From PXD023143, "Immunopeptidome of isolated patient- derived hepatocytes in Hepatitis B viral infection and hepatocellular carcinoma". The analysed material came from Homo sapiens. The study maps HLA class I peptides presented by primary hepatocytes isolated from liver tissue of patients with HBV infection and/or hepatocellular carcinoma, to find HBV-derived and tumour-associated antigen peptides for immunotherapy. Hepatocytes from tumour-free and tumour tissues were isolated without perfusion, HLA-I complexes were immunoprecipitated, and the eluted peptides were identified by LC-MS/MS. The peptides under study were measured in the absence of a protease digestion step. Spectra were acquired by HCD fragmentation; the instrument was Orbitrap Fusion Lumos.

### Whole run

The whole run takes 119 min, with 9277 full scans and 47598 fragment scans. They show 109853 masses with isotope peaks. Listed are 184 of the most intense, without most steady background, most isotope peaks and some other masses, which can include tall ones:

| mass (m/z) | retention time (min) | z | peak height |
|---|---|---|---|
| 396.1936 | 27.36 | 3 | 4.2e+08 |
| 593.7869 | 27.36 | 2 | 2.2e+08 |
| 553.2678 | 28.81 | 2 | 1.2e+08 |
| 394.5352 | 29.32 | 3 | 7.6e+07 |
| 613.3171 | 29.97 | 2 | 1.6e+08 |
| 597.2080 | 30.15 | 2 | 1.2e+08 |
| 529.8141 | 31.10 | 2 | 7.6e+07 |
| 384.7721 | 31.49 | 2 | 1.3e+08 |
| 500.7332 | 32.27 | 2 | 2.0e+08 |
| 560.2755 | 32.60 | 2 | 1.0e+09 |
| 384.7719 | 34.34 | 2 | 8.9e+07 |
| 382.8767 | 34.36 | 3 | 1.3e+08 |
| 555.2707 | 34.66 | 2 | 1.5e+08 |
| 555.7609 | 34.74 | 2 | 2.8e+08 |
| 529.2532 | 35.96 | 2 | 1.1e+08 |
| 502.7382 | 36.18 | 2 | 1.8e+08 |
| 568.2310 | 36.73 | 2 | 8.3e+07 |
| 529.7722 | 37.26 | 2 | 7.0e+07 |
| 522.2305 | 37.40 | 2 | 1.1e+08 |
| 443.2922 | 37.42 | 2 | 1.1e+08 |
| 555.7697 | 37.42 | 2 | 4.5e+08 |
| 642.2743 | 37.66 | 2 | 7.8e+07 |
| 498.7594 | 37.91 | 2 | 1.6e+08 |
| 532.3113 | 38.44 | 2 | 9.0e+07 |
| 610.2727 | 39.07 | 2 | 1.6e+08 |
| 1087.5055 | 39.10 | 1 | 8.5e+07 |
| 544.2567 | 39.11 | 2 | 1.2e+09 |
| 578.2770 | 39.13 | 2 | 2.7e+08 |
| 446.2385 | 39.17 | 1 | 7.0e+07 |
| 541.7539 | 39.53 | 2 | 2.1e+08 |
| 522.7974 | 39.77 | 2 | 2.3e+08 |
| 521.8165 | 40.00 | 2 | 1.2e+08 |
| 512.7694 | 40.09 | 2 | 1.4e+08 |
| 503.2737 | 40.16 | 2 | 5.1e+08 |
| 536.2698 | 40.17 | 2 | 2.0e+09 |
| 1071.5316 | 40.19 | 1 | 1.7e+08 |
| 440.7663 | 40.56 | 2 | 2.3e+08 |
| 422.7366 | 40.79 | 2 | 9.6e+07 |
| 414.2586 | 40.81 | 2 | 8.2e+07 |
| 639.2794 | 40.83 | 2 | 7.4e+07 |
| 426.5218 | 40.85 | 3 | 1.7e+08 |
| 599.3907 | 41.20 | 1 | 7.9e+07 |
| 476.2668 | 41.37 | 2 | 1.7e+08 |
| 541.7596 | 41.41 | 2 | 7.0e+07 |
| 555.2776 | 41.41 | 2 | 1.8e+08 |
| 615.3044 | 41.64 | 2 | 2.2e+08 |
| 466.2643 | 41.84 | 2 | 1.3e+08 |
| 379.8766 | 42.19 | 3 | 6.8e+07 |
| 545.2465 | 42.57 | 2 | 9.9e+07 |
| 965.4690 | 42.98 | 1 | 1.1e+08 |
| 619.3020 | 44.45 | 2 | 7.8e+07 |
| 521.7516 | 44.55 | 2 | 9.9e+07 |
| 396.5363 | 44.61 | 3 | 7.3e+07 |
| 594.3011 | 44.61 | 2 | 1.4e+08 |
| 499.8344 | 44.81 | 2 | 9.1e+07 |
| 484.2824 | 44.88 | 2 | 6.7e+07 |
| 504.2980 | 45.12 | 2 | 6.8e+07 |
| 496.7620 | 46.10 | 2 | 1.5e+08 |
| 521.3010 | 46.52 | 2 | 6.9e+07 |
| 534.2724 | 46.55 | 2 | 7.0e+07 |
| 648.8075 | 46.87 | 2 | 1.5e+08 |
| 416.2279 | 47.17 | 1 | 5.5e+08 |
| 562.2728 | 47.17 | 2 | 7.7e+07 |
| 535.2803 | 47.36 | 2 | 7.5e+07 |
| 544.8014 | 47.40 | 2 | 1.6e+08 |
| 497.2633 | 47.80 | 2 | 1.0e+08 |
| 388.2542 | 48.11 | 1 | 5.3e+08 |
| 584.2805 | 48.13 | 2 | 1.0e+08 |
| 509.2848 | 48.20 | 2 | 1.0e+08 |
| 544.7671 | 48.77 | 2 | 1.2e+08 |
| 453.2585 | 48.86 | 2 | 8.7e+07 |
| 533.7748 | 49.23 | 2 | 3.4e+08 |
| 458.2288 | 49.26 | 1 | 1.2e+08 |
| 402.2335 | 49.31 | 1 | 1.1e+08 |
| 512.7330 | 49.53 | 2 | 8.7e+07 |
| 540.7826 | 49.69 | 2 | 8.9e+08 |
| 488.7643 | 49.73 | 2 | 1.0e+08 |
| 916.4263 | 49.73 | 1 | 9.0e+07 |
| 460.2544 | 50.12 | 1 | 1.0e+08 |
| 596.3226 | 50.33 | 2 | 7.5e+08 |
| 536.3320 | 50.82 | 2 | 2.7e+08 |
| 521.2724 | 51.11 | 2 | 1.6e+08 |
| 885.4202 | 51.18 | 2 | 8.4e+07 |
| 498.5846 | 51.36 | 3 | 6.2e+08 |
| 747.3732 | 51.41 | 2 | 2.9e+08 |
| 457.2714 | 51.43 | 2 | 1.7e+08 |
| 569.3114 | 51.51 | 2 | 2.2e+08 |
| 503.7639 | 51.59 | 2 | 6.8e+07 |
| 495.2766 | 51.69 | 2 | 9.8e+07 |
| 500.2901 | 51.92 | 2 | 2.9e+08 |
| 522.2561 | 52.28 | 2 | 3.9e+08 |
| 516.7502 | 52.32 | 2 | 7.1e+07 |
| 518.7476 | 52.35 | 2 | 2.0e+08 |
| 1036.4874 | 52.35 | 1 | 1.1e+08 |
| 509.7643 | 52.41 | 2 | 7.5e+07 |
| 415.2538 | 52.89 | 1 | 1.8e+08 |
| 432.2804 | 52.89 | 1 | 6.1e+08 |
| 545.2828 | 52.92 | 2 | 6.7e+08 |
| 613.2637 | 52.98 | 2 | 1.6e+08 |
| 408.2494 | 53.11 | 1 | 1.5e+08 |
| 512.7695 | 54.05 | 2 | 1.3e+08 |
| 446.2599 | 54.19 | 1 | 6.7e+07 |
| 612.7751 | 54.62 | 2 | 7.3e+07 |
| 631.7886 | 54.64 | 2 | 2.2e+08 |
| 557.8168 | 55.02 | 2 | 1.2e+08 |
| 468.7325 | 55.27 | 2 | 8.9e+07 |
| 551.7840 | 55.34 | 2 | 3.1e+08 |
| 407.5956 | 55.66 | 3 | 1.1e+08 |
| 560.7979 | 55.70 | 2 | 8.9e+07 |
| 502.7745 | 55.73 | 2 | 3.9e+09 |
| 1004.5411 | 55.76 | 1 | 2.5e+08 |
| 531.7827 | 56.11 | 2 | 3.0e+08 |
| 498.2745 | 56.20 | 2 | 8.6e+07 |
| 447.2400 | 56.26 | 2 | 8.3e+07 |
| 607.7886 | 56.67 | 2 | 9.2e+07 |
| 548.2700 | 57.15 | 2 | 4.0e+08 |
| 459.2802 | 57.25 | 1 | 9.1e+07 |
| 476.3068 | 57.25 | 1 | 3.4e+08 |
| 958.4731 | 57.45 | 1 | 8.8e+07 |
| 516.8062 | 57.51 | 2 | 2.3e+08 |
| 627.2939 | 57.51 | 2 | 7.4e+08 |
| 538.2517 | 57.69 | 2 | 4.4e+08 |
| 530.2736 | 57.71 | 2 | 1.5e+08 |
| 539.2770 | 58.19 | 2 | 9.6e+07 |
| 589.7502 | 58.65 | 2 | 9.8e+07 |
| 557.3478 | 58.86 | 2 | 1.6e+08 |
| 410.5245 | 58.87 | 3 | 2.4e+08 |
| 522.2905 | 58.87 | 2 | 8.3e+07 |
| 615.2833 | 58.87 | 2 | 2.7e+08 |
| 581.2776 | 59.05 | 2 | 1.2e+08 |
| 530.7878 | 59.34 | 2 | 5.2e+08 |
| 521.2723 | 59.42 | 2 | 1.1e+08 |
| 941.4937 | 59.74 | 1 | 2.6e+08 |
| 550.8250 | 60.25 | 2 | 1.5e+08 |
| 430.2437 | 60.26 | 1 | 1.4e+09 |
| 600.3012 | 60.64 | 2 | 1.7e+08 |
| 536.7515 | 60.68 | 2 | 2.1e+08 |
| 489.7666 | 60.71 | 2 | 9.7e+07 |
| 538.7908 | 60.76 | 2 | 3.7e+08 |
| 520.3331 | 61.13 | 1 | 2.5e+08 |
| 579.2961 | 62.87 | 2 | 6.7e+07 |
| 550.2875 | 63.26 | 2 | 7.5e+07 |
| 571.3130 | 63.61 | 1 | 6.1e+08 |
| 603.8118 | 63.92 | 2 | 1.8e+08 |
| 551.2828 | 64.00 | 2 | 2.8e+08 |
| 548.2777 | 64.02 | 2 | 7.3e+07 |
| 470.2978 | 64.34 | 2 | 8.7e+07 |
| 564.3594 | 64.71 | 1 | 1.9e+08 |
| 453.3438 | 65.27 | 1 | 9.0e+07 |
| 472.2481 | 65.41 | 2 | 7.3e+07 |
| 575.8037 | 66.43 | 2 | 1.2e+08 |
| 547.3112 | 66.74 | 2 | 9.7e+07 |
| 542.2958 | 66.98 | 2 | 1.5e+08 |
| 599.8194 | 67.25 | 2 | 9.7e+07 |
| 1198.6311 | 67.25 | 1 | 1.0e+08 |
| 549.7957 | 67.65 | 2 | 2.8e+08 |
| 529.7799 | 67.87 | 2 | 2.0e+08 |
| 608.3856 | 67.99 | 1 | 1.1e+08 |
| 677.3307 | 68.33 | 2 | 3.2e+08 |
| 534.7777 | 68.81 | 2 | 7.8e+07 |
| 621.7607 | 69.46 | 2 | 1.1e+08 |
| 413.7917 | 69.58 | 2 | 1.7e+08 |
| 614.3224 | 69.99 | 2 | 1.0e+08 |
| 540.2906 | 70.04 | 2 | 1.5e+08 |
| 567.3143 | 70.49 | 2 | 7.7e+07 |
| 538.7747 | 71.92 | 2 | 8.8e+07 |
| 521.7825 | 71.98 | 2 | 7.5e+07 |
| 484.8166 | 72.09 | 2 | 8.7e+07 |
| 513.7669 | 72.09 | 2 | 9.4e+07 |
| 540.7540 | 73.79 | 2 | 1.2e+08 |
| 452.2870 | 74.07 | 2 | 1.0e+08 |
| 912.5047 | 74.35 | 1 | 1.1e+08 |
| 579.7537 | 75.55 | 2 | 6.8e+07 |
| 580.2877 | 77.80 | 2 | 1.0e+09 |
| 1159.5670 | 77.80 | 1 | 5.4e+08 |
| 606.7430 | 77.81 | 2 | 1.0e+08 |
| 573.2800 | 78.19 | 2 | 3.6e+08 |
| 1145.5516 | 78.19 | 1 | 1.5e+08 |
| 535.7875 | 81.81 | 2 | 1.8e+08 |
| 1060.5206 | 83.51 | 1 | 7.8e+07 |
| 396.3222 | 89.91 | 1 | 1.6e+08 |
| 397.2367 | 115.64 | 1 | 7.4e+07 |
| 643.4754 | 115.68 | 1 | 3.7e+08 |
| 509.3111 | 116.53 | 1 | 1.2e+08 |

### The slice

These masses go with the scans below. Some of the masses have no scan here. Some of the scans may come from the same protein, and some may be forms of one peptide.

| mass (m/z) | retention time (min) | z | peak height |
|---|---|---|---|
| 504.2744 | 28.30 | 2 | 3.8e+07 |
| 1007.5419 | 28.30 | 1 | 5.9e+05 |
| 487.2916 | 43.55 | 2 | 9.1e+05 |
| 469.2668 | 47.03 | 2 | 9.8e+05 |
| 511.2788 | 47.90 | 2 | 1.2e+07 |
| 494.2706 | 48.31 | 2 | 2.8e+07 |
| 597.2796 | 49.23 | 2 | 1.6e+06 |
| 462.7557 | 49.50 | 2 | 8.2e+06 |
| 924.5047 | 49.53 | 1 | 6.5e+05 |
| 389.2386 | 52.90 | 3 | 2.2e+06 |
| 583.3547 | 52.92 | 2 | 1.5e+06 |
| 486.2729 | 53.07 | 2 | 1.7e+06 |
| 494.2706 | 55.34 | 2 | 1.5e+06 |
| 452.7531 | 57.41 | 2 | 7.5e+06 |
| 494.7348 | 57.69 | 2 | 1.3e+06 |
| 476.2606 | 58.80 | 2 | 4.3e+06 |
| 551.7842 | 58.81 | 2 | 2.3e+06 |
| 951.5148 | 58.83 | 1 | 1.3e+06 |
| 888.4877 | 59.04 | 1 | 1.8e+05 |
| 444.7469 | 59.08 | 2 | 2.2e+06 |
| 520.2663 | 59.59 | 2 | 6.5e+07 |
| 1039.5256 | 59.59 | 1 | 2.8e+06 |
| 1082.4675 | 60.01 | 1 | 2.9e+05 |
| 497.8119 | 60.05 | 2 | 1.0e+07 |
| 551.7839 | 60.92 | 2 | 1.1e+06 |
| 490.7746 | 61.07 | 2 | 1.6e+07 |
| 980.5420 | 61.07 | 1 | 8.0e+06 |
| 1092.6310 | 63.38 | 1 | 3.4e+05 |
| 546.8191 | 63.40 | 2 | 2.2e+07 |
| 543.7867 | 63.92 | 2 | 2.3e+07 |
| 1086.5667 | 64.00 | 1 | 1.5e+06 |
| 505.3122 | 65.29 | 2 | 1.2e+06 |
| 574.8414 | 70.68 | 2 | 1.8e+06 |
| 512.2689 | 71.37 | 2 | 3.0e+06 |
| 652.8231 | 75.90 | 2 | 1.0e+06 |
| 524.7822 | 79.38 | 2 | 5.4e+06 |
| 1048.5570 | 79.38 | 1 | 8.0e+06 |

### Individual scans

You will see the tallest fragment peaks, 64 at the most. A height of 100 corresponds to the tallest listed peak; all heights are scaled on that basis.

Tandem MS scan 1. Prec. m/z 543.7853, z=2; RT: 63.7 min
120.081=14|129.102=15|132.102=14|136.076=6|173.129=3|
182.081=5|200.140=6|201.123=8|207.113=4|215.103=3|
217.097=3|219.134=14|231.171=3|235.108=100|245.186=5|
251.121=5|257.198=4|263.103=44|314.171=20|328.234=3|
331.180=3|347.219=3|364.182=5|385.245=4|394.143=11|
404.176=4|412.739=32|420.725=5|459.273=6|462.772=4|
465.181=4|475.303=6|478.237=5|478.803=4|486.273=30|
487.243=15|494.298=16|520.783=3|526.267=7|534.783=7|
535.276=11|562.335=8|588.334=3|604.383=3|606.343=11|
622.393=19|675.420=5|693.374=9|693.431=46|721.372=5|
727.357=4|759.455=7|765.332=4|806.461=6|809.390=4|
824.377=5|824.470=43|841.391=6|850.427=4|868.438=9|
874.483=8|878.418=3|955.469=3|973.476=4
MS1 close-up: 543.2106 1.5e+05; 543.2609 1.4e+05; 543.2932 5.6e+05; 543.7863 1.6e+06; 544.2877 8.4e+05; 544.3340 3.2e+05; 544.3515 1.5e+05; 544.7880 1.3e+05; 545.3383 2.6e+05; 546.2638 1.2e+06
Labelled peaks: immonium F 120.081, y(1)+ 132.102, internal-AK 200.140, y(2)-H2O+ 201.123, y(2)+ 219.134, a(2)+ 235.108, internal-KK 257.198, b(2)+ 263.103, internal-AKK 328.234, internal-MAK 331.180, y(6)++ 347.219, b(3)+ 394.143, y(7)++ 412.739, internal-MAKK 459.273, b(4)+ 465.181, internal-AKKF 475.303, b(8)++ 478.237, y(8)++ 486.273, y(4)+ 494.298, precursor-H2O++ 534.783, precursor-NH3++ 535.276, y(5)-H2O+ 604.383, y(5)+ 622.393, y(6)-H2O+ 675.420, a(6)+ 693.374, y(6)+ 693.431, b(6)+ 721.372, y(7)-H2O+ 806.461, y(7)+ 824.470, b(7)-H2O+ 850.427, b(7)+ 868.438, b(8)+ 955.469
Sequence: DFMAKKFSL (99%)

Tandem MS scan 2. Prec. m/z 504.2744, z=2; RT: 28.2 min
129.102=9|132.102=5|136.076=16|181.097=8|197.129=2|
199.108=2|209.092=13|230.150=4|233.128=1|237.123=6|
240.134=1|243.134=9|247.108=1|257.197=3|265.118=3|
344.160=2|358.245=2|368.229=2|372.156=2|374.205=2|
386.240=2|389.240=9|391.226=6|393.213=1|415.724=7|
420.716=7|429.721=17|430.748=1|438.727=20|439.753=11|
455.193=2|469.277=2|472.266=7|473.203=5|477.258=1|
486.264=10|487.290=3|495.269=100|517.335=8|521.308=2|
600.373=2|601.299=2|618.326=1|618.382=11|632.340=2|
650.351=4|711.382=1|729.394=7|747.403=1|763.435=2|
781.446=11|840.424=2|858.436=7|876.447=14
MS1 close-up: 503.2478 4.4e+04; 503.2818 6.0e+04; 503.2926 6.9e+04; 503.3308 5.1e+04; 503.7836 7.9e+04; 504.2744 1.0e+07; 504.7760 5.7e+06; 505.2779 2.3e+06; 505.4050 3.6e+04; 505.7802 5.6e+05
Labelled peaks: y(1)+ 132.102, immonium Y 136.076, a(2)+ 199.108, b(2)-H2O+ 209.092, internal-TK 230.150, internal-YT-CO 237.123, y(2)-H2O+ 243.134, internal-YT-H2O 247.108, internal-KK 257.197, internal-YT 265.118, internal-TKK 358.245, internal-KKE-H2O 368.229, b(3)-H2O+ 372.156, b(6)++ 374.205, internal-KKE 386.240, y(3)+ 389.240, y(6)++ 391.226, internal-YTK 393.213, b(7)-H2O++ 429.721, y(7)-H2O++ 430.748, b(7)++ 438.727, y(7)++ 439.753, b(4)-H2O+ 473.203, internal-TKKE 487.290, precursor-H2O++ 495.269, y(4)+ 517.335, internal-YTKK 521.308, y(5)-H2O+ 600.373, b(5)-H2O+ 601.299, y(5)+ 618.382, b(6)-H2O+ 729.394, b(6)+ 747.403, y(6)-H2O+ 763.435, y(6)+ 781.446, b(7)-H2O+ 858.436, b(7)+ 876.447
Sequence: EPYTKKEL (99%)

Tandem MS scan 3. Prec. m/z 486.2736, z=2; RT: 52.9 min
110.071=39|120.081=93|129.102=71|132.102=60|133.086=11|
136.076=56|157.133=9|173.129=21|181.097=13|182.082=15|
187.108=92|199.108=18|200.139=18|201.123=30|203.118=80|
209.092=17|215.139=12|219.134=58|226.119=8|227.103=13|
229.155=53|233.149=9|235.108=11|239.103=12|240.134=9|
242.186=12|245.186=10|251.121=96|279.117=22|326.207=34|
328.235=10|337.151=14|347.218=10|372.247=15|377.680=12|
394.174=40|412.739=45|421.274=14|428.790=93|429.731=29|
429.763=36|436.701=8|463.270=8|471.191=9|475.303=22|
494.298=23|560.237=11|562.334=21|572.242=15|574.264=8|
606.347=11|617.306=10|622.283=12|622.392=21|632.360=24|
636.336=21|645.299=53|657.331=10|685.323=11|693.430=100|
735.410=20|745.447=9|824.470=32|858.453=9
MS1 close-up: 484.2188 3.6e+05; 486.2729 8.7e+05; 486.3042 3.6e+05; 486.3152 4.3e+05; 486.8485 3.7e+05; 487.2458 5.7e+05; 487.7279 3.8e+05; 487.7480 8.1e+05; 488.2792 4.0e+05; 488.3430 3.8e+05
Compared with scan 1, this peptide measures about 115.02 Da lighter. Recurring here: scan 1's y(1)+, y(2)+, y(4)+, y(5)+, y(6)+, y(6)++, y(7)+ and y(7)++. Moved by the same mass: scan 1's b(3)+ to 279.117 (b(2)+ here), b(6)+ to 606.347 (b(5)+ here).
Labelled peaks: immonium F 120.081, y(1)+ 132.102, y(2)-H2O+ 201.123, y(2)+ 219.134, a(2)+ 251.121, b(2)+ 279.117, internal-AKK 328.235, y(6)++ 347.218, y(7)++ 412.739, internal-AKKF 475.303, y(4)+ 494.298, b(5)+ 606.347, y(5)+ 622.392, y(6)+ 693.430, y(7)+ 824.470
Sequence: FMAKKFSL (99%)

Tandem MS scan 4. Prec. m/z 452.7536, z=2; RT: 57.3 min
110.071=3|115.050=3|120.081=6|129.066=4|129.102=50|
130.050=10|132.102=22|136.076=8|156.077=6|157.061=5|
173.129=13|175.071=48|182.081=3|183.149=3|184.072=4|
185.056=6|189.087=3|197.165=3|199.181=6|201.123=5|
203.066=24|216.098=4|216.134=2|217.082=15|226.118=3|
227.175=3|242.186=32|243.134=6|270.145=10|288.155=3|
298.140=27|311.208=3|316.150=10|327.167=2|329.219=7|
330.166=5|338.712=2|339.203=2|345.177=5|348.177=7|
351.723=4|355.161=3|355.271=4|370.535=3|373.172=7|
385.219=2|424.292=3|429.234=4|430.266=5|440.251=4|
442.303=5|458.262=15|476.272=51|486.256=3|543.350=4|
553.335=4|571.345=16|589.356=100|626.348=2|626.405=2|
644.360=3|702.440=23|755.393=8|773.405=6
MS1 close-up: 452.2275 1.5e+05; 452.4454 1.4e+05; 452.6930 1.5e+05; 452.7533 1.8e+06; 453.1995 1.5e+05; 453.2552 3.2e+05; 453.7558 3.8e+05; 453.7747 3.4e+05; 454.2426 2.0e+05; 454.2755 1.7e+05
Labelled peaks: y(1)+ 132.102, internal-SI-CO 173.129, a(2)+ 175.071, b(2)-H2O+ 185.056, internal-SE-CO 189.087, internal-IL-CO 199.181, internal-SI 201.123, b(2)+ 203.066, internal-KS 216.134, internal-SE 217.082, internal-IL 227.175, internal-LK 242.186, y(2)-H2O+ 243.134, a(3)+ 288.155, b(3)-H2O+ 298.140, internal-LKS-H2O 311.208, b(3)+ 316.150, internal-KSE-H2O 327.167, internal-LKS 329.219, y(3)-H2O+ 330.166, internal-KSE 345.177, y(3)+ 348.177, y(6)++ 351.723, internal-ILK 355.271, b(4)+ 429.234, internal-SILK 442.303, y(4)-H2O+ 458.262, y(4)+ 476.272, y(5)-H2O+ 571.345, y(5)+ 589.356, b(6)-H2O+ 626.348, b(6)+ 644.360, y(6)+ 702.440, b(7)-H2O+ 755.393, b(7)+ 773.405
Sequence: DSILKSEL (99%)

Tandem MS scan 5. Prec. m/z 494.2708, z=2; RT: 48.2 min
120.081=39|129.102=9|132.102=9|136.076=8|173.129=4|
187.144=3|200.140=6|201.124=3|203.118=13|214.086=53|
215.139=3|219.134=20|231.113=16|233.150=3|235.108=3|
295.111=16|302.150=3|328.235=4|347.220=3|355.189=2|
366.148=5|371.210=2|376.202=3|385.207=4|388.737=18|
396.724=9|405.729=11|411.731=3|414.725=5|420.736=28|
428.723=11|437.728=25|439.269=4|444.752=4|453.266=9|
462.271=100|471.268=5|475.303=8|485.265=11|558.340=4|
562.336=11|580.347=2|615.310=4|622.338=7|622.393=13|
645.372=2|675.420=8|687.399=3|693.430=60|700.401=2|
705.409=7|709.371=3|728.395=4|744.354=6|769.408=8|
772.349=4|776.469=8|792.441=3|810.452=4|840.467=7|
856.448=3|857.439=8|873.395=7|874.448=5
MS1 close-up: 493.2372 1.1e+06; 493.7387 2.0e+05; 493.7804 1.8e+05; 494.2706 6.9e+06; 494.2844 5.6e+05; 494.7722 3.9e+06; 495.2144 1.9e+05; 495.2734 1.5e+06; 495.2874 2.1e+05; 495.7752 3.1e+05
Relative to scan 3, the neutral mass is about 15.99 Da heavier. The peaks in common include that scan's y(1)+, y(2)+, y(5)+, y(6)+ and y(6)++. Shifted by that mass, divided by the ion's charge: scan 3's b(2)+ to 295.111, b(5)+ to 622.338, y(7)+ to 840.467, y(7)++ to 420.736.
Labelled peaks: immonium F 120.081, y(1)+ 132.102, y(2)-H2O+ 201.124, y(2)+ 219.134, b(2)-CH4SO+ 231.113, b(2)+ 295.111, b(3)-CH4SO+ 302.150, internal-AKK 328.235, y(6)++ 347.220, b(3)+ 366.148, b(6)-H2O++ 376.202, b(6)++ 385.207, y(7)-CH4SO++ 388.737, y(7)-H2O++ 411.731, y(7)++ 420.736, b(7)++ 428.723, precursor-CH4SO++ 462.271, internal-AKKF 475.303, precursor-H2O++ 485.265, b(5)-CH4SO+ 558.340, b(5)+ 622.338, y(5)+ 622.393, y(6)-H2O+ 675.420, y(6)+ 693.430, b(6)-CH4SO+ 705.409, b(6)+ 769.408, y(7)-CH4SO+ 776.469, b(7)-CH4SO+ 792.441, y(7)+ 840.467
Sequence: FM[+15.9949]AKKFSL (99%)

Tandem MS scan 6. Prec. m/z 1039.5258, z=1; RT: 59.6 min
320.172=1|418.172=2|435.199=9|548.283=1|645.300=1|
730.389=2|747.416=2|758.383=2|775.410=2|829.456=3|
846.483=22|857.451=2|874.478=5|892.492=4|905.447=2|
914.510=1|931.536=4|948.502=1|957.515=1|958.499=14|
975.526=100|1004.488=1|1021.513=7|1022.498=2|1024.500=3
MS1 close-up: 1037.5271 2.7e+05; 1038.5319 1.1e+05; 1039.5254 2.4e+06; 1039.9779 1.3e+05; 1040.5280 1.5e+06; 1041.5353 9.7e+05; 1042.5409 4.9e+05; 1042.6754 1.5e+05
Labelled peaks: b(2)+ 320.172, b(3)+ 435.199, b(4)+ 548.283, b(6)-NH3+ 645.300, a(7)+ 747.416, b(7)-NH3+ 758.383, b(7)+ 775.410, a(8)+ 846.483, b(8)-NH3+ 857.451, b(8)+ 874.478, precursor-CH4SO+ 975.526, precursor-H2O+ 1021.513, precursor-NH3+ 1022.498
Sequence: RYDLGGLVM[+15.9949] (99%)

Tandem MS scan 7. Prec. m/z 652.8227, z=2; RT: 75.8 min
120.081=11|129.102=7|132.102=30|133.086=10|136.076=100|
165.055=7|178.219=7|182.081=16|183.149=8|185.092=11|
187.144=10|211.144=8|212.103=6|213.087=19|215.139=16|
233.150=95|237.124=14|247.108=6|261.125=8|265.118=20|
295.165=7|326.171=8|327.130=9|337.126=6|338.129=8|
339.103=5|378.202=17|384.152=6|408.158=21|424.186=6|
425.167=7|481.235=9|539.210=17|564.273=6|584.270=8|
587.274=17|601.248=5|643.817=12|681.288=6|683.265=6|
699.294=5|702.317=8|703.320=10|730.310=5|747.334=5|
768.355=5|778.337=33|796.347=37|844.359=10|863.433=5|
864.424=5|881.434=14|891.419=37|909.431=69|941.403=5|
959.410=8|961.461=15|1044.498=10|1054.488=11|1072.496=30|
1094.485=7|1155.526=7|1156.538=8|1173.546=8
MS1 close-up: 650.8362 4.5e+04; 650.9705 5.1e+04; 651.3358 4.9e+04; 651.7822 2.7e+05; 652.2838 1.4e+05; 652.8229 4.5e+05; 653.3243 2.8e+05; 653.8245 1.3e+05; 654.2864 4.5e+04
Labelled peaks: y(1)+ 132.102, immonium Y 136.076, a(2)+ 183.149, internal-PD-CO 185.092, b(2)+ 211.144, internal-PN 212.103, internal-PD 213.087, y(2)-H2O+ 215.139, y(2)+ 233.150, internal-YT-CO 237.124, internal-YT-H2O 247.108, internal-YT 265.118, b(3)+ 326.171, internal-DPN 327.130, y(3)-H2O+ 378.202, internal-PNDG 384.152, internal-PDPN 424.186, internal-PDPND 539.210, internal-PNDGSL 584.270, precursor-H2O++ 643.817, a(8)+ 768.355, b(8)-H2O+ 778.337, b(8)+ 796.347, a(9)+ 881.434, b(9)-H2O+ 891.419, b(9)+ 909.431, y(9)-H2O+ 961.461, a(10)+ 1044.498, b(10)-H2O+ 1054.488, b(10)+ 1072.496, b(11)-H2O+ 1155.526, b(11)-H2O+ 13C 1156.538, b(11)+ 1173.546
Sequence: LPDPNDGSLYTL (98%)

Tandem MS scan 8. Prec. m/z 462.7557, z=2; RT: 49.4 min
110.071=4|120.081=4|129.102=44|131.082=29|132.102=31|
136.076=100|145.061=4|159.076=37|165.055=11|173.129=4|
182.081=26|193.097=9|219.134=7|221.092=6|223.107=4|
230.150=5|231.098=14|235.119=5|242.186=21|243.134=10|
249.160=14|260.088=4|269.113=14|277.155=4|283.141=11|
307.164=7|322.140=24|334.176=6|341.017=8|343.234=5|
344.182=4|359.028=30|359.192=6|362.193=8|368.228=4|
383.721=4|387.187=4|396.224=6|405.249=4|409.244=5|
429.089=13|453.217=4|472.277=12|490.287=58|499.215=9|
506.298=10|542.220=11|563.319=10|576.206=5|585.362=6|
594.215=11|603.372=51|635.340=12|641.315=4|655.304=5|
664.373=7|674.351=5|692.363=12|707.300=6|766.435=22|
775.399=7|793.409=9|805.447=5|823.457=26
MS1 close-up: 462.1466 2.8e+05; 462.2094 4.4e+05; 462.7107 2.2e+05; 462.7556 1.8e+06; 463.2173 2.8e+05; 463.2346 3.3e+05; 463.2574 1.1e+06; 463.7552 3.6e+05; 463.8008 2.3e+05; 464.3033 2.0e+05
Labelled peaks: a(2)+ 131.082, y(1)+ 132.102, immonium Y 136.076, b(2)+ 159.076, internal-GY-CO 193.097, internal-GY 221.092, internal-KT 230.150, internal-TE 231.098, internal-IK 242.186, y(2)-H2O+ 243.134, internal-YI-CO 249.160, internal-YI 277.155, b(3)+ 322.140, internal-GYI 334.176, internal-IKT 343.234, y(3)-H2O+ 344.182, internal-KTE 359.192, y(3)+ 362.193, y(6)++ 383.721, internal-YIK 405.249, y(4)-H2O+ 472.277, y(4)+ 490.287, internal-YIKT 506.298, b(5)+ 563.319, y(5)-H2O+ 585.362, y(5)+ 603.372, b(6)+ 664.373, y(6)+ 766.435, b(7)-H2O+ 775.399, b(7)+ 793.409, y(7)-H2O+ 805.447, y(7)+ 823.457
Sequence: TGYIKTEL (99%)

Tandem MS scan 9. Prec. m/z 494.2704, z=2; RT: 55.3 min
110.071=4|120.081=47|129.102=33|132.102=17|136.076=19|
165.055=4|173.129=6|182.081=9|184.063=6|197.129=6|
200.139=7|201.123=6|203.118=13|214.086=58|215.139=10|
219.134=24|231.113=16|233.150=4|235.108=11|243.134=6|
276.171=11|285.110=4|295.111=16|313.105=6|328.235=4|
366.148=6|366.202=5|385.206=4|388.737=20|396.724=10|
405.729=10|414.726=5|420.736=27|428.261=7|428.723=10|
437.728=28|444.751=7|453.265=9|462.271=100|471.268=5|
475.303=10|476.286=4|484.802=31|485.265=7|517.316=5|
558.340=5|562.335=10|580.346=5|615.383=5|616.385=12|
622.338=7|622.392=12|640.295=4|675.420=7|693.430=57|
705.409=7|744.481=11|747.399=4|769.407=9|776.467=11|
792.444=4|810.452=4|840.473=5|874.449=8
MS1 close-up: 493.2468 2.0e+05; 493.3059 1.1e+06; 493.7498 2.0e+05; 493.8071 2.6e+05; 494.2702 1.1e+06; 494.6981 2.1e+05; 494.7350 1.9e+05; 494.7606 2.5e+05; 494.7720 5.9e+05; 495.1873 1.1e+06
Same precursor as scan 5, but 7 min later. Shared peaks include that scan's b(6)+, b(6)++, b(7)++, y(1)+, y(2)+, y(5)+, y(6)+ and y(7)++.
Labelled peaks: immonium F 120.081, y(1)+ 132.102, y(2)-H2O+ 201.123, y(2)+ 219.134, b(2)-CH4SO+ 231.113, b(2)+ 295.111, internal-AKK 328.235, b(3)+ 366.148, y(3)+ 366.202, b(6)++ 385.206, y(7)-CH4SO++ 388.737, y(7)++ 420.736, b(7)++ 428.723, precursor-CH4SO++ 462.271, internal-AKKF 475.303, y(4)-H2O+ 476.286, precursor-H2O++ 485.265, b(5)-CH4SO+ 558.340, b(5)+ 622.338, y(5)+ 622.392, y(6)-H2O+ 675.420, y(6)+ 693.430, b(6)-CH4SO+ 705.409, b(6)+ 769.407, y(7)-CH4SO+ 776.467, b(7)-CH4SO+ 792.444
Sequence: FM[+15.9949]AKKFSL (99%)

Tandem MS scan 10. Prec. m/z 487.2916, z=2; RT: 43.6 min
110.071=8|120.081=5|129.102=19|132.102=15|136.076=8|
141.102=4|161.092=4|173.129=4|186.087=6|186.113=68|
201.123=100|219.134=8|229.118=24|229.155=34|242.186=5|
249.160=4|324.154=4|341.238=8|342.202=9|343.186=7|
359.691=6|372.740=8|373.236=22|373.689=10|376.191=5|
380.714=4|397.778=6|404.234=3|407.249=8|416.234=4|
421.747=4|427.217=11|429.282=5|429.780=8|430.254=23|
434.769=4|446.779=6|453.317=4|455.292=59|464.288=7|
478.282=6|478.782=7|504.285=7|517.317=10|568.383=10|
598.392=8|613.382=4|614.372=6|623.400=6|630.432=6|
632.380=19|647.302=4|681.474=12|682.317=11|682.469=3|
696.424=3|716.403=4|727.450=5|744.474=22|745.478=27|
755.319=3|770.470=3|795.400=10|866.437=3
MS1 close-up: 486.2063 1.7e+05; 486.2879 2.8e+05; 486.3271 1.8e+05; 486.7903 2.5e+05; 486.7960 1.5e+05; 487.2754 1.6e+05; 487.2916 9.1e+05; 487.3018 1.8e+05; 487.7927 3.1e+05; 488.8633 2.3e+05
Labelled peaks: y(1)+ 132.102, a(2)+ 201.123, b(2)+ 229.118, y(2)+ 229.155, y(6)-CH4SO++ 341.238, b(3)+ 342.202, y(6)++ 373.236, y(3)+ 376.191, y(7)-CH4SO++ 397.778, internal-KKM[+15.9949] 404.234, b(7)++ 421.747, y(7)++ 429.780, precursor-CH4SO++ 455.292, precursor-H2O++ 478.282, precursor-NH3++ 478.782, y(4)+ 504.285, internal-LKKM[+15.9949] 517.317, y(5)-CH4SO+ 568.383, b(5)+ 598.392, y(5)+ 632.380
Sequence: DILKKM[+15.9949]PL (99%)

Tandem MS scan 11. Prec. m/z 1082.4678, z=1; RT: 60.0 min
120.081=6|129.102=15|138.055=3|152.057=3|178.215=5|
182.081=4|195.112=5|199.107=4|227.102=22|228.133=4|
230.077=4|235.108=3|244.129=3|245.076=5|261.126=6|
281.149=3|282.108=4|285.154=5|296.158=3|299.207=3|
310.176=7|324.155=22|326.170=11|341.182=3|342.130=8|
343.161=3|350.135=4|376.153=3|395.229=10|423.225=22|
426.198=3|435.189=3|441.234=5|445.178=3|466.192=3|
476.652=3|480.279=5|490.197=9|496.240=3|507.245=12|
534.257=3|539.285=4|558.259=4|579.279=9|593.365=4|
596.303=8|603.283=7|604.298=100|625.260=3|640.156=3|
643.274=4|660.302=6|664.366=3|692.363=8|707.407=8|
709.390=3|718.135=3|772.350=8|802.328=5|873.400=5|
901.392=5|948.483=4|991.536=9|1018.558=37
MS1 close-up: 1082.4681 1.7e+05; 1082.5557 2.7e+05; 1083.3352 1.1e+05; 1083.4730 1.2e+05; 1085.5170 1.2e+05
Labelled peaks: immonium F 120.081, y(1)+ 182.081, b(2)+ 235.108, y(2)+ 281.149, internal-EPP 324.155, internal-PEV 326.170, internal-DEP 342.130, b(3)+ 350.135, internal-PPEV 423.225, y(4)+ 507.245, y(5)+ 604.298, b(7)+ 802.328, a(8)+ 873.400, b(8)+ 901.392
Sequence: FSDEPPEVY (99%)

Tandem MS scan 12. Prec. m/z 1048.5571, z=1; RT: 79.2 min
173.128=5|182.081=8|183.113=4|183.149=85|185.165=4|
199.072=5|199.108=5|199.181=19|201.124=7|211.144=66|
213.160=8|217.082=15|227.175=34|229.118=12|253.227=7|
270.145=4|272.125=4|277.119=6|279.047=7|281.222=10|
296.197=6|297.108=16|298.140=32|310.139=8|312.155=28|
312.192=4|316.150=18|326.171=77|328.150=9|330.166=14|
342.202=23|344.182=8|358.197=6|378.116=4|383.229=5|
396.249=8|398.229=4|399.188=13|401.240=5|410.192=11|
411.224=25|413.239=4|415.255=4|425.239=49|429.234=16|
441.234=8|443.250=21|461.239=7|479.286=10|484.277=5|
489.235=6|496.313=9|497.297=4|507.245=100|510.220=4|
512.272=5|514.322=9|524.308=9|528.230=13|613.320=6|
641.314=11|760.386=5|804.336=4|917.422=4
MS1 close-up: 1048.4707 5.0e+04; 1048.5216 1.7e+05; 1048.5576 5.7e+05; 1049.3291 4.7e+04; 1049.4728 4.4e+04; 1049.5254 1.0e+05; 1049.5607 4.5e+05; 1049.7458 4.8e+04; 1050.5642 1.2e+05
Labelled peaks: y(1)+ 182.081, a(2)+ 199.181, b(2)+ 227.175, y(2)+ 297.108, internal-DTV-H2O 298.140, internal-LDT-H2O 312.155, internal-DTV 316.150, internal-PLD 326.171, internal-LDT 330.166, b(3)+ 342.202, y(3)+ 410.192, a(4)+ 415.255, b(4)-H2O+ 425.239, internal-LDTV 429.234, b(4)+ 443.250, y(4)-H2O+ 489.235, y(4)+ 507.245, b(5)-H2O+ 524.308
Sequence: LLDTVPLDY (99%)

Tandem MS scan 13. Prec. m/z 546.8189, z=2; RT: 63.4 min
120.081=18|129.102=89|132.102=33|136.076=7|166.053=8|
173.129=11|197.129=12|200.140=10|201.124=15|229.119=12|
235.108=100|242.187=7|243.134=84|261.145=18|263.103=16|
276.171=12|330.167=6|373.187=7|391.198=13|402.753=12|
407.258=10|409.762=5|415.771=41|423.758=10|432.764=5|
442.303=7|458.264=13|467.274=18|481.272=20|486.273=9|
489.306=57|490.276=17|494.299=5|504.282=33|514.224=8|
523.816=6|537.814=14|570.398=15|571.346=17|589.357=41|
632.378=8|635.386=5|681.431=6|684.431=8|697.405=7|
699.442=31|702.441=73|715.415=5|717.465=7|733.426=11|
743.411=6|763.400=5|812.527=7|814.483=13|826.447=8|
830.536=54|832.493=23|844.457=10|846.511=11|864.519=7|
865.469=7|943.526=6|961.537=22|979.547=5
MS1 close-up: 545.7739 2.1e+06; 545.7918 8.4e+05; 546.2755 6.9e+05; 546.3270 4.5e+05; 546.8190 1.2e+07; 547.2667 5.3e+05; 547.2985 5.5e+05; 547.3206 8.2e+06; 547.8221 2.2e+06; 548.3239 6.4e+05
Labelled peaks: immonium F 120.081, y(1)+ 132.102, internal-TV-CO 173.129, internal-TV 201.124, internal-VE 229.119, a(2)+ 235.108, internal-KI 242.187, y(2)-H2O+ 243.134, y(2)+ 261.145, b(2)+ 263.103, internal-FK 276.171, internal-TVE 330.167, b(3)-H2O+ 373.187, b(3)+ 391.198, y(7)-NH3++ 407.258, y(7)++ 415.771, internal-IKTV 442.303, internal-KTVE 458.264, b(8)++ 481.272, b(4)-H2O+ 486.273, y(8)++ 489.306, b(4)+ 504.282, precursor-H2O++ 537.814, y(5)-H2O+ 571.346, y(5)+ 589.357, b(5)+ 632.378, y(6)-H2O+ 684.431, y(6)+ 702.441, b(6)-H2O+ 715.415, b(6)+ 733.426, y(7)-H2O+ 812.527, b(7)-H2O+ 814.483, y(7)+ 830.536, b(7)+ 832.493, b(8)-H2O+ 943.526, b(8)+ 961.537
Sequence: DFKIKTVEL (99%)

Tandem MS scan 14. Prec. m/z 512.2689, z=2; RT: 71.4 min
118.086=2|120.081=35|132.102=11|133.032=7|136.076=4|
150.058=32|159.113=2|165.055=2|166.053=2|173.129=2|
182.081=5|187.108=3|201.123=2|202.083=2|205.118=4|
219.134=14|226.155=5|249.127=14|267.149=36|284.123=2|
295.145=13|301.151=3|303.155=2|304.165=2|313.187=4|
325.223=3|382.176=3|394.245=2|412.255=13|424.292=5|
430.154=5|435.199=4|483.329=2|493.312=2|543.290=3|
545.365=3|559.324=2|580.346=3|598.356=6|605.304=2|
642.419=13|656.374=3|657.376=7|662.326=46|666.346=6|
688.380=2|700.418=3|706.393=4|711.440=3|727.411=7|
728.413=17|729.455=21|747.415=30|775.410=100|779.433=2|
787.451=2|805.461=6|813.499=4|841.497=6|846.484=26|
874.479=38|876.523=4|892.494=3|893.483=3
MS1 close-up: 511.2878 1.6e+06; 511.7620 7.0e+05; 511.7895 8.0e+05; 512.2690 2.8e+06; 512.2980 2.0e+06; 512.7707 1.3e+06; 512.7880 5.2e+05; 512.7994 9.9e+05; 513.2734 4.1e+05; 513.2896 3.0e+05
Relative to scan 6, this peptide measures about 16.00 Da lighter. The peaks in common include scan 6's b(3)+, b(7)+ and b(8)+.
Labelled peaks: immonium Y 136.076, y(1)+ 150.058, y(2)+ 249.127, b(5)++ 303.155, b(3)+ 435.199, b(5)+ 605.304, b(6)+ 662.326, a(7)+ 747.415, b(7)+ 775.410, a(8)+ 846.484, b(8)+ 874.479
Sequence: RYDLGGLVM (98%)

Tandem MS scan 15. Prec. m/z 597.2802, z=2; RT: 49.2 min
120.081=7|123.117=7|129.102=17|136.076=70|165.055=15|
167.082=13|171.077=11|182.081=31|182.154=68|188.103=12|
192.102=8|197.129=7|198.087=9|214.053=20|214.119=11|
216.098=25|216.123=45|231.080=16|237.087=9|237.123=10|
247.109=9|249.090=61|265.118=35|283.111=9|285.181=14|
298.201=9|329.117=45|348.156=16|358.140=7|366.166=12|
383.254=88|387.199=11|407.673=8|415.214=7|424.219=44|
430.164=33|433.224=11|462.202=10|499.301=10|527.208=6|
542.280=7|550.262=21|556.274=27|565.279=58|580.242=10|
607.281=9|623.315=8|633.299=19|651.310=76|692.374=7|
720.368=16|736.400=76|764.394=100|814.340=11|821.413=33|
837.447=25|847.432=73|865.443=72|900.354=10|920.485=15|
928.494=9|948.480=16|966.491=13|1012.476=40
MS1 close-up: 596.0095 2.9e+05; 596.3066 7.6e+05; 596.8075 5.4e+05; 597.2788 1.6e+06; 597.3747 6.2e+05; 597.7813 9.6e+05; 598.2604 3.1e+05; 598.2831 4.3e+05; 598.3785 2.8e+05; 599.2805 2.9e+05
Labelled peaks: immonium Y 136.076, y(1)+ 182.081, internal-TM[+15.9949]-H2O 231.080, internal-TM[+15.9949] 249.090, y(2)-CH4SO+ 265.118, y(2)+ 329.117, y(3)-CH4SO+ 366.166, b(3)+ 387.199, b(7)-H2O++ 424.219, y(3)+ 430.164, b(7)++ 433.224, b(4)+ 550.262, precursor-CH4SO++ 565.279, a(5)+ 623.315, b(5)-H2O+ 633.299, b(5)+ 651.310, a(6)+ 736.400, b(6)+ 764.394, a(7)+ 837.447, b(7)-H2O+ 847.432, b(7)+ 865.443, b(8)-CH4SO+ 948.480, b(8)+ 1012.476
Sequence: RTEYTITM[+15.9949]Y (99%)

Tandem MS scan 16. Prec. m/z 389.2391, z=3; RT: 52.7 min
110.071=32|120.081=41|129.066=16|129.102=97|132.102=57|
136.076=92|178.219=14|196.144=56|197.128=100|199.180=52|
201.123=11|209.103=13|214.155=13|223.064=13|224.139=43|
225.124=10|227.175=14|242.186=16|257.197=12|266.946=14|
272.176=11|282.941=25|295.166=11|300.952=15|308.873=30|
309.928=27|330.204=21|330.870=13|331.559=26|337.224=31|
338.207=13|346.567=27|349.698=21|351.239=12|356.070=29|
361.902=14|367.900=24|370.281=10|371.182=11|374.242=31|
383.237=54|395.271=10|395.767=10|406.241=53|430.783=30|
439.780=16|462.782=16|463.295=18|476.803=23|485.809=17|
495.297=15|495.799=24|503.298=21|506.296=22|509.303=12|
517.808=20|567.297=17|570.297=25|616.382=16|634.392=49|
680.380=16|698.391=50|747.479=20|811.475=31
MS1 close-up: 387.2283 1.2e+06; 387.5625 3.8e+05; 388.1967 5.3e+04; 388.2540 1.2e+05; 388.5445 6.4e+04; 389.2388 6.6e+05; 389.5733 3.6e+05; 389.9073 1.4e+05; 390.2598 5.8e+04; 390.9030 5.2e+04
Labelled peaks: y(1)+ 132.102, immonium Y 136.076, a(2)+ 214.155, b(2)-H2O+ 224.139, b(2)-NH3+ 225.124, y(2)+ 295.166, b(3)-H2O+ 337.224, b(3)-NH3+ 338.207, y(5)++ 349.698, internal-LKK 370.281, y(6)-CH4SO++ 374.242, precursor-H2O+++ 383.237, y(6)++ 406.241, y(7)-CH4SO++ 430.783, y(7)++ 462.782, y(4)-CH4SO+ 506.296, b(8)++ 517.808, internal-KKM[+15.9949]Y 567.297, y(4)+ 570.297, y(5)-CH4SO+ 634.392, y(5)+ 698.391, y(6)-CH4SO+ 747.479, y(6)+ 811.475
Sequence: QLLLKKM[+15.9949]YL (99%)

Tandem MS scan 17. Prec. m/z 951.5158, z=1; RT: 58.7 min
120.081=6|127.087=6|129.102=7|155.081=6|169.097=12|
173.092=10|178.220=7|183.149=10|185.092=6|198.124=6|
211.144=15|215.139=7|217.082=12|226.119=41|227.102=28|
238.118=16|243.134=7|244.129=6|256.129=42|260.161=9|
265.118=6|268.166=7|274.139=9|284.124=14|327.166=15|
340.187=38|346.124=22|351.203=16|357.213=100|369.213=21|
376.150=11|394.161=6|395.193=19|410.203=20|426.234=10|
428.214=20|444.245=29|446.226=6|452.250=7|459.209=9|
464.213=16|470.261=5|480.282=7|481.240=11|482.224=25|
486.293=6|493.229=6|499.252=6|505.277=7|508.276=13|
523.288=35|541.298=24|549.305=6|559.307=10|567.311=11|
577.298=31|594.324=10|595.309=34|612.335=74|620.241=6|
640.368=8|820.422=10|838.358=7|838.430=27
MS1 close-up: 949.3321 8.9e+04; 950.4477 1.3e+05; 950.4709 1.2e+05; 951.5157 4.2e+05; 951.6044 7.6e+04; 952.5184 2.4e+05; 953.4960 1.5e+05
Labelled peaks: a(2)+ 183.149, b(2)+ 211.144, internal-PAS-H2O 238.118, internal-PAS 256.129, y(2)+ 260.161, b(3)+ 340.187, y(3)+ 357.213, internal-PEPA 395.193, y(4)-H2O+ 426.234, y(4)+ 444.245, a(5)+ 480.282, internal-PASPQ 481.240, internal-PEPAS 482.224, b(5)+ 508.276, a(6)+ 567.311, b(6)-H2O+ 577.298, y(6)-H2O+ 594.324, b(6)+ 595.309, y(6)+ 612.335, b(8)+ 820.422, y(8)+ 838.430
Sequence: IPEPASPQL (99%)

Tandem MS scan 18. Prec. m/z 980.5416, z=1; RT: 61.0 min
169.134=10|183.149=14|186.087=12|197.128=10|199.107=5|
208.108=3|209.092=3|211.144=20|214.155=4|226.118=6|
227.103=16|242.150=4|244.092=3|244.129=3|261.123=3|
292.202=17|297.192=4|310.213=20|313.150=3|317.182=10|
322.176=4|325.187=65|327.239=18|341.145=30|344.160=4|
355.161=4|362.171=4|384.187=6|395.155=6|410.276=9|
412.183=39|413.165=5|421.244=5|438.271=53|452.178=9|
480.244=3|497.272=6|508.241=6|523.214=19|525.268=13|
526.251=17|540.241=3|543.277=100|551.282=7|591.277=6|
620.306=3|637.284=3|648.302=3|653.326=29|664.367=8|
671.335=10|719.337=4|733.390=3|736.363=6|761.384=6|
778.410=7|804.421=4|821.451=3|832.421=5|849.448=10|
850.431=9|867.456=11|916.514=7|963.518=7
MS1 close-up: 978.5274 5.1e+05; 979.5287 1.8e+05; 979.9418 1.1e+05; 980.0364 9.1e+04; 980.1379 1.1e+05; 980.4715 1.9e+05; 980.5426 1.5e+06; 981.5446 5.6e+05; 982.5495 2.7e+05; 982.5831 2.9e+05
Labelled peaks: internal-PV-CO 169.134, a(2)+ 183.149, internal-NA 186.087, internal-PV 197.128, internal-PE-CO 199.107, internal-PE-H2O 209.092, b(2)+ 211.144, internal-QP 226.118, internal-PE 227.103, internal-EN 244.092, b(3)+ 310.213, y(3)+ 317.182, internal-PVQ 325.187, internal-PEN 341.145, internal-QPE 355.161, a(4)+ 410.276, internal-PENA 412.183, b(4)-NH3+ 421.244, b(4)+ 438.271, y(5)-H2O+ 525.268, y(5)-NH3+ 526.251, y(5)+ 543.277, internal-PVQPE 551.282, y(6)-H2O+ 653.326, b(6)+ 664.367, y(6)+ 671.335, b(7)-NH3+ 761.384, b(7)+ 778.410, a(8)+ 821.451, b(8)-NH3+ 832.421, b(8)+ 849.448, y(8)-NH3+ 850.431, y(8)+ 867.456, precursor-NH3+ 963.518
Sequence: LPVQPENAL (99%)

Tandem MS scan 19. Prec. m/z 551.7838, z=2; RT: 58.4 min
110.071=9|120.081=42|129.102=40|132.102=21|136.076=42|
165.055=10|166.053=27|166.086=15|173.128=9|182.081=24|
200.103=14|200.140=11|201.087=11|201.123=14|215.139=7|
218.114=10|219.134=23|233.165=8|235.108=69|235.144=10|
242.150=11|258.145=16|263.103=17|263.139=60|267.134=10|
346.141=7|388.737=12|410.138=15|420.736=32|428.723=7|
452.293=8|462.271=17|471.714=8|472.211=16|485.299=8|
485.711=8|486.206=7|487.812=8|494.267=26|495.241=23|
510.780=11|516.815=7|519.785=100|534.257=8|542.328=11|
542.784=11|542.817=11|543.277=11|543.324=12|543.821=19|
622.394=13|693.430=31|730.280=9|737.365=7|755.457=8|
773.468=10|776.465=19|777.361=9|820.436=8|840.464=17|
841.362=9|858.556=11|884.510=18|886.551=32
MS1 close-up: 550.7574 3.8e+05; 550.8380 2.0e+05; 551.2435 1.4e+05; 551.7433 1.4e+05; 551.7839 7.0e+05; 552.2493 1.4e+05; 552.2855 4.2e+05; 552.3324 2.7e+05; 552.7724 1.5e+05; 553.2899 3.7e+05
Compared with scan 1, the neutral mass is about 16.00 Da heavier. The peaks in common include scan 1's b(2)+, y(1)+, y(2)+, y(5)+ and y(6)+. Moved by the same mass, divided by the ion's charge: that scan's b(3)+ to 410.138, b(6)+ to 737.365, y(7)+ to 840.464, y(7)++ to 420.736, y(8)++ to 494.267.
Labelled peaks: immonium F 120.081, y(1)+ 132.102, y(2)-H2O+ 201.123, y(2)+ 219.134, a(2)+ 235.108, b(2)+ 263.103, b(3)-CH4SO+ 346.141, y(7)-CH4SO++ 388.737, b(3)+ 410.138, y(7)++ 420.736, y(8)-CH4SO++ 462.271, y(8)++ 494.267, precursor-CH4SO++ 519.785, precursor-H2O++ 542.784, y(5)+ 622.394, y(6)+ 693.430, b(6)+ 737.365, y(7)-CH4SO+ 776.465, b(7)-CH4SO+ 820.436, y(7)+ 840.464
Sequence: DFM[+15.9949]AKKFSL (99%)

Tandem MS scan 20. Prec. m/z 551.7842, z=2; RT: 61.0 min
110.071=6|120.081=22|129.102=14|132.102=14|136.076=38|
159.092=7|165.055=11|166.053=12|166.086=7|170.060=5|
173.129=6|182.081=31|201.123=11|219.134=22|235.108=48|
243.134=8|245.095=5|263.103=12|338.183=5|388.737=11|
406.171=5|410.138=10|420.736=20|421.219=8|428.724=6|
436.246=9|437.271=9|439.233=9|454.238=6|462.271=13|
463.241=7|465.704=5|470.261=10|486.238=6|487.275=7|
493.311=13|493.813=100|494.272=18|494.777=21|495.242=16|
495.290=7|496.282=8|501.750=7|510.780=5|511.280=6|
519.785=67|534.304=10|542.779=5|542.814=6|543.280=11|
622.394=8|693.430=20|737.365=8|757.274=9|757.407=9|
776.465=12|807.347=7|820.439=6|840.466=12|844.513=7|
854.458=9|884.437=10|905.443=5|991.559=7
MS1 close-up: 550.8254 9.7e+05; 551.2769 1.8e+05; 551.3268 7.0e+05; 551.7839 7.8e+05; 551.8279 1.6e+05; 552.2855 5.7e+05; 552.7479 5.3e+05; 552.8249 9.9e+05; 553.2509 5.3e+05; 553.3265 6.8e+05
Same precursor as scan 19, but 3 min later. Recurring here: scan 19's b(6)+, y(1)+, y(2)+, y(5)+, y(6)+, y(7)+, y(7)++ and y(8)++.
Labelled peaks: immonium F 120.081, y(1)+ 132.102, y(2)-H2O+ 201.123, y(2)+ 219.134, a(2)+ 235.108, b(2)-H2O+ 245.095, b(2)+ 263.103, y(7)-CH4SO++ 388.737, b(3)+ 410.138, y(7)++ 420.736, y(8)-CH4SO++ 462.271, b(8)++ 486.238, y(8)++ 494.272, y(8)++ 13C 494.777, precursor-CH4SO++ 519.785, precursor-H2O++ 542.779, y(5)+ 622.394, y(6)+ 693.430, b(6)+ 737.365, y(7)-CH4SO+ 776.465, b(7)-CH4SO+ 820.439, y(7)+ 840.466, b(7)+ 884.437
Sequence: DFM[+15.9949]AKKFSL (99%)

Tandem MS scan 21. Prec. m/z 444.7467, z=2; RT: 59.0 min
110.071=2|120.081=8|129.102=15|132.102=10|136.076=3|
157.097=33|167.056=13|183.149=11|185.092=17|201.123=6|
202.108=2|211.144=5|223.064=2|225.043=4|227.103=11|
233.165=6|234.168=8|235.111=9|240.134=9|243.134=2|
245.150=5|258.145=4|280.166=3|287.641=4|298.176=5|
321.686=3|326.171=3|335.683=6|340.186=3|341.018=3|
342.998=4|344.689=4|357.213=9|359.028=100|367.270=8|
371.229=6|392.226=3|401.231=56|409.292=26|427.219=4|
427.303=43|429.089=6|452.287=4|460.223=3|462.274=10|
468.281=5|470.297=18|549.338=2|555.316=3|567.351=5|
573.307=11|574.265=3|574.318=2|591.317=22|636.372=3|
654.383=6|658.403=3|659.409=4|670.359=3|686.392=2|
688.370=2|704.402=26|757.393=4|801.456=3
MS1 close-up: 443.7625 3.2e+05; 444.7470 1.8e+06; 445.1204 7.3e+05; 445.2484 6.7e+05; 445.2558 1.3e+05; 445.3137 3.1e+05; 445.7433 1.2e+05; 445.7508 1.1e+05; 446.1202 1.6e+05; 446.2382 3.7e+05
Labelled peaks: y(1)+ 132.102, a(2)+ 157.097, b(2)+ 185.092, y(2)+ 235.111, b(3)-H2O+ 280.166, b(3)+ 298.176, internal-PLE 340.186, internal-EKV 357.213, internal-LEK 371.229, y(7)-H2O++ 392.226, y(7)++ 401.231, b(4)+ 427.219, internal-EKVC 460.223, y(4)+ 462.274, internal-PLEK 468.281, internal-LEKV 470.297, b(5)+ 555.316, internal-PLEKV 567.351, y(5)-H2O+ 573.307, y(5)+ 591.317, b(6)-H2O+ 636.372, b(6)+ 654.383, internal-PLEKVC 670.359, y(6)-H2O+ 686.392, y(6)+ 704.402, b(7)+ 757.393, y(7)+ 801.456
Sequence: SPLEKVCL (99%)

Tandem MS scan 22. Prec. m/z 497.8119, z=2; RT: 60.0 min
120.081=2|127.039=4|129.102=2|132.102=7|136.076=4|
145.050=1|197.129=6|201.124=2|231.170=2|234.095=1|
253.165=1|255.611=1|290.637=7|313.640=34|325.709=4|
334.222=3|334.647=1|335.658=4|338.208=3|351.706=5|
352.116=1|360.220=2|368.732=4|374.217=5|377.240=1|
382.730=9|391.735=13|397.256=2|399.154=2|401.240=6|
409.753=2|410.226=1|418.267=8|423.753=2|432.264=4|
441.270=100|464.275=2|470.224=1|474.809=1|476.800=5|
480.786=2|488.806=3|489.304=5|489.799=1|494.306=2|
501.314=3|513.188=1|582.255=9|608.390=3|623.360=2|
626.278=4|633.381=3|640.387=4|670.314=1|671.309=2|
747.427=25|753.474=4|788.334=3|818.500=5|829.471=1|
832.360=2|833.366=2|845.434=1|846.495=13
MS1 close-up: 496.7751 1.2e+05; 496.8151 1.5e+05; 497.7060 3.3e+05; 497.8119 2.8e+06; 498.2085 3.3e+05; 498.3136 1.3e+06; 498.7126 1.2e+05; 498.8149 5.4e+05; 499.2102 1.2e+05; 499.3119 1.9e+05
Labelled peaks: y(1)+ 132.102, a(2)+ 197.129, y(2)+ 231.170, b(5)++ 325.709, b(3)+ 338.208, b(6)-NH3++ 374.217, y(6)-NH3++ 377.240, b(6)++ 382.730, b(7)-NH3++ 423.753, b(7)++ 432.264, precursor-H2O++ 488.806, b(4)+ 494.306, y(4)+ 501.314, b(5)-NH3+ 633.381, y(5)-NH3+ 640.387, b(6)-NH3+ 747.427, y(6)-NH3+ 753.474, b(7)-NH3+ 846.495
Sequence: [-17.0265]-QILRRNVL (99%)

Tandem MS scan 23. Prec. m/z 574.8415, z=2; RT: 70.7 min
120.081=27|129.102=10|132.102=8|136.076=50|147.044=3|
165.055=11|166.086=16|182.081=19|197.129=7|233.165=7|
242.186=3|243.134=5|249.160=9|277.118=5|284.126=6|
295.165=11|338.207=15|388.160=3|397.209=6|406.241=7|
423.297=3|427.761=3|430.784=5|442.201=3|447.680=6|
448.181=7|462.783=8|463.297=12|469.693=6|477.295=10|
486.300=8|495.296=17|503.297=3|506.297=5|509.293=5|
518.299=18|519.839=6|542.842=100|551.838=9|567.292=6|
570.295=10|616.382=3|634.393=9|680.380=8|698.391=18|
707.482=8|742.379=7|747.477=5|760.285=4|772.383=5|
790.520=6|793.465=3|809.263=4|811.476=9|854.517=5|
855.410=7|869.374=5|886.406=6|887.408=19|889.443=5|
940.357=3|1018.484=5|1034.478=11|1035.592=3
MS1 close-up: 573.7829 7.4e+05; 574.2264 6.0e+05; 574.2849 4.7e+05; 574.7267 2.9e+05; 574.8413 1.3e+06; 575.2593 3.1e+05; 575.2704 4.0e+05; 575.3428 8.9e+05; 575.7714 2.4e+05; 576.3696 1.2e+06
Compared with scan 16, the neutral mass is about 17.03 Da lighter. Recurring here: that scan's y(1)+, y(2)+, y(4)+, y(5)+, y(6)+, y(6)++ and y(7)++. Moved by the same mass, divided by the ion's charge: scan 16's b(8)++ to 509.293.
Labelled peaks: y(1)+ 132.102, immonium Y 136.076, a(2)+ 197.129, y(2)+ 295.165, b(3)+ 338.207, y(6)++ 406.241, b(7)++ 427.761, y(7)-CH4SO++ 430.784, y(3)+ 442.201, y(7)++ 462.783, y(4)-CH4SO+ 506.297, b(8)++ 509.293, precursor-CH4SO++ 542.842, internal-KKM[+15.9949]Y 567.292, y(4)+ 570.295, y(5)-CH4SO+ 634.393, y(5)+ 698.391, b(6)+ 707.482, y(6)-CH4SO+ 747.477, b(7)-CH4SO+ 790.520, y(6)+ 811.476, b(7)+ 854.517
Sequence: [-17.0265]-QLLLKKM[+15.9949]YL (99%)

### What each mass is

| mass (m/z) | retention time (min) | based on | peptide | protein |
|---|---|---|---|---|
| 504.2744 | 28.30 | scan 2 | EPYTKKEL | STAT1 |
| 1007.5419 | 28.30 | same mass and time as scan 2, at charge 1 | EPYTKKEL | STAT1 |
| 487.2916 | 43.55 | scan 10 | DILKKM[+15.9949]PL | RAB12 |
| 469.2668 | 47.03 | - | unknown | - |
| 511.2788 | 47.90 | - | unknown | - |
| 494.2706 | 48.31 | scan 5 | FM[+15.9949]AKKFSL | ADH1B (or a close relative) |
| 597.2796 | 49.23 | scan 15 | RTEYTITM[+15.9949]Y | ERN1 |
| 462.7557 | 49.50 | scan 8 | TGYIKTEL | STAT1 |
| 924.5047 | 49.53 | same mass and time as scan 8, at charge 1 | TGYIKTEL | STAT1 |
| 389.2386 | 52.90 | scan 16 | QLLLKKM[+15.9949]YL | STAT1 |
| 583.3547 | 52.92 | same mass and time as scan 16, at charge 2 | QLLLKKM[+15.9949]YL | STAT1 |
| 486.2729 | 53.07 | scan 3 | FMAKKFSL | ADH1B (or a close relative) |
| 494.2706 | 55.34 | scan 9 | FM[+15.9949]AKKFSL | ADH1B (or a close relative) |
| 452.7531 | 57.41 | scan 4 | DSILKSEL | TOR1AIP1 |
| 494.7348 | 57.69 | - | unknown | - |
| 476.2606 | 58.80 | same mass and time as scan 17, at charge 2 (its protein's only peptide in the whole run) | IPEPASPQL | MDC1 (rests on one peptide) |
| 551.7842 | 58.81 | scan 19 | DFM[+15.9949]AKKFSL | ADH1B (or a close relative) |
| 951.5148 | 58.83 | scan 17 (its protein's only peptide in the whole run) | IPEPASPQL | MDC1 (rests on one peptide) |
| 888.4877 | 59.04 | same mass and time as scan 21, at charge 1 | SPLEKVCL | ADH1B (or a close relative) |
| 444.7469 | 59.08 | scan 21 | SPLEKVCL | ADH1B (or a close relative) |
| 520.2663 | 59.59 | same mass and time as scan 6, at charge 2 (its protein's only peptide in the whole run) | RYDLGGLVM[+15.9949] | QPRT (rests on one peptide) |
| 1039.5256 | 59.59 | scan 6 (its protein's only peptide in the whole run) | RYDLGGLVM[+15.9949] | QPRT (rests on one peptide) |
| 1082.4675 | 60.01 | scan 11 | FSDEPPEVY | TOR1AIP1 |
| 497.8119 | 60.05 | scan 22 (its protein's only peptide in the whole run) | [-17.0265]-QILRRNVL | IL4R (rests on one peptide) |
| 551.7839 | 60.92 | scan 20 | DFM[+15.9949]AKKFSL | ADH1B (or a close relative) |
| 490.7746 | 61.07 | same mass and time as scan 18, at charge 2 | LPVQPENAL | TOR1AIP1 |
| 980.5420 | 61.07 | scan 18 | LPVQPENAL | TOR1AIP1 |
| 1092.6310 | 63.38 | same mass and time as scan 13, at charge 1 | DFKIKTVEL | RAB12 (or a close relative) |
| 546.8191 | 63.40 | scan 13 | DFKIKTVEL | RAB12 (or a close relative) |
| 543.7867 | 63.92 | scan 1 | DFMAKKFSL | ADH1B (or a close relative) |
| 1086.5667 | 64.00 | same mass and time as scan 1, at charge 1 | DFMAKKFSL | ADH1B (or a close relative) |
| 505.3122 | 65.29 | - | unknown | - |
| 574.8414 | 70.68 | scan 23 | [-17.0265]-QLLLKKM[+15.9949]YL | STAT1 |
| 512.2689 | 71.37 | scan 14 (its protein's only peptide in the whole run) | RYDLGGLVM | QPRT (rests on one peptide) |
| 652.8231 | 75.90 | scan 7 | LPDPNDGSLYTL | ERN1 |
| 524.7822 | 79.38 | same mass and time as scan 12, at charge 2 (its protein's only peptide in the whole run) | LLDTVPLDY | VSIG4 (rests on one peptide) |
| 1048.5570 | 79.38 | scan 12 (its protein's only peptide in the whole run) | LLDTVPLDY | VSIG4 (rests on one peptide) |

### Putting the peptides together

- Scans 1, 3, 5, 9, 19, 20 and 21: 3 peptides of All-trans-retinol dehydrogenase [NAD(+)] ADH1B (ADH1B, P00325). These scans cover residues 165-172 and 335-343 of its 375 residues. Each could also come from a close relative.
- Scans 2, 8, 16 and 23: 3 peptides of Signal transducer and activator of transcription 1-alpha/beta (STAT1, P42224). These scans cover residues 196-204, 632-639 and 699-706 of its 750 residues.
- Scans 4, 11 and 18: 3 peptides of Torsin-1A-interacting protein 1 (TOR1AIP1, Q5JTV8). These scans cover residues 59-67, 304-311 and 569-577 of its 583 residues.
- Scans 7 and 15: 2 peptides of Serine/threonine-protein kinase/endoribonuclease IRE1 (ERN1, O75460). These scans cover residues 74-85 and 158-166 of its 977 residues.
- Scans 10 and 13: 2 peptides of Ras-related protein Rab-12 (RAB12, Q6IQ22). These scans cover residues 78-86 and 203-210 of its 244 residues. 1 of the peptides could also come from a close relative.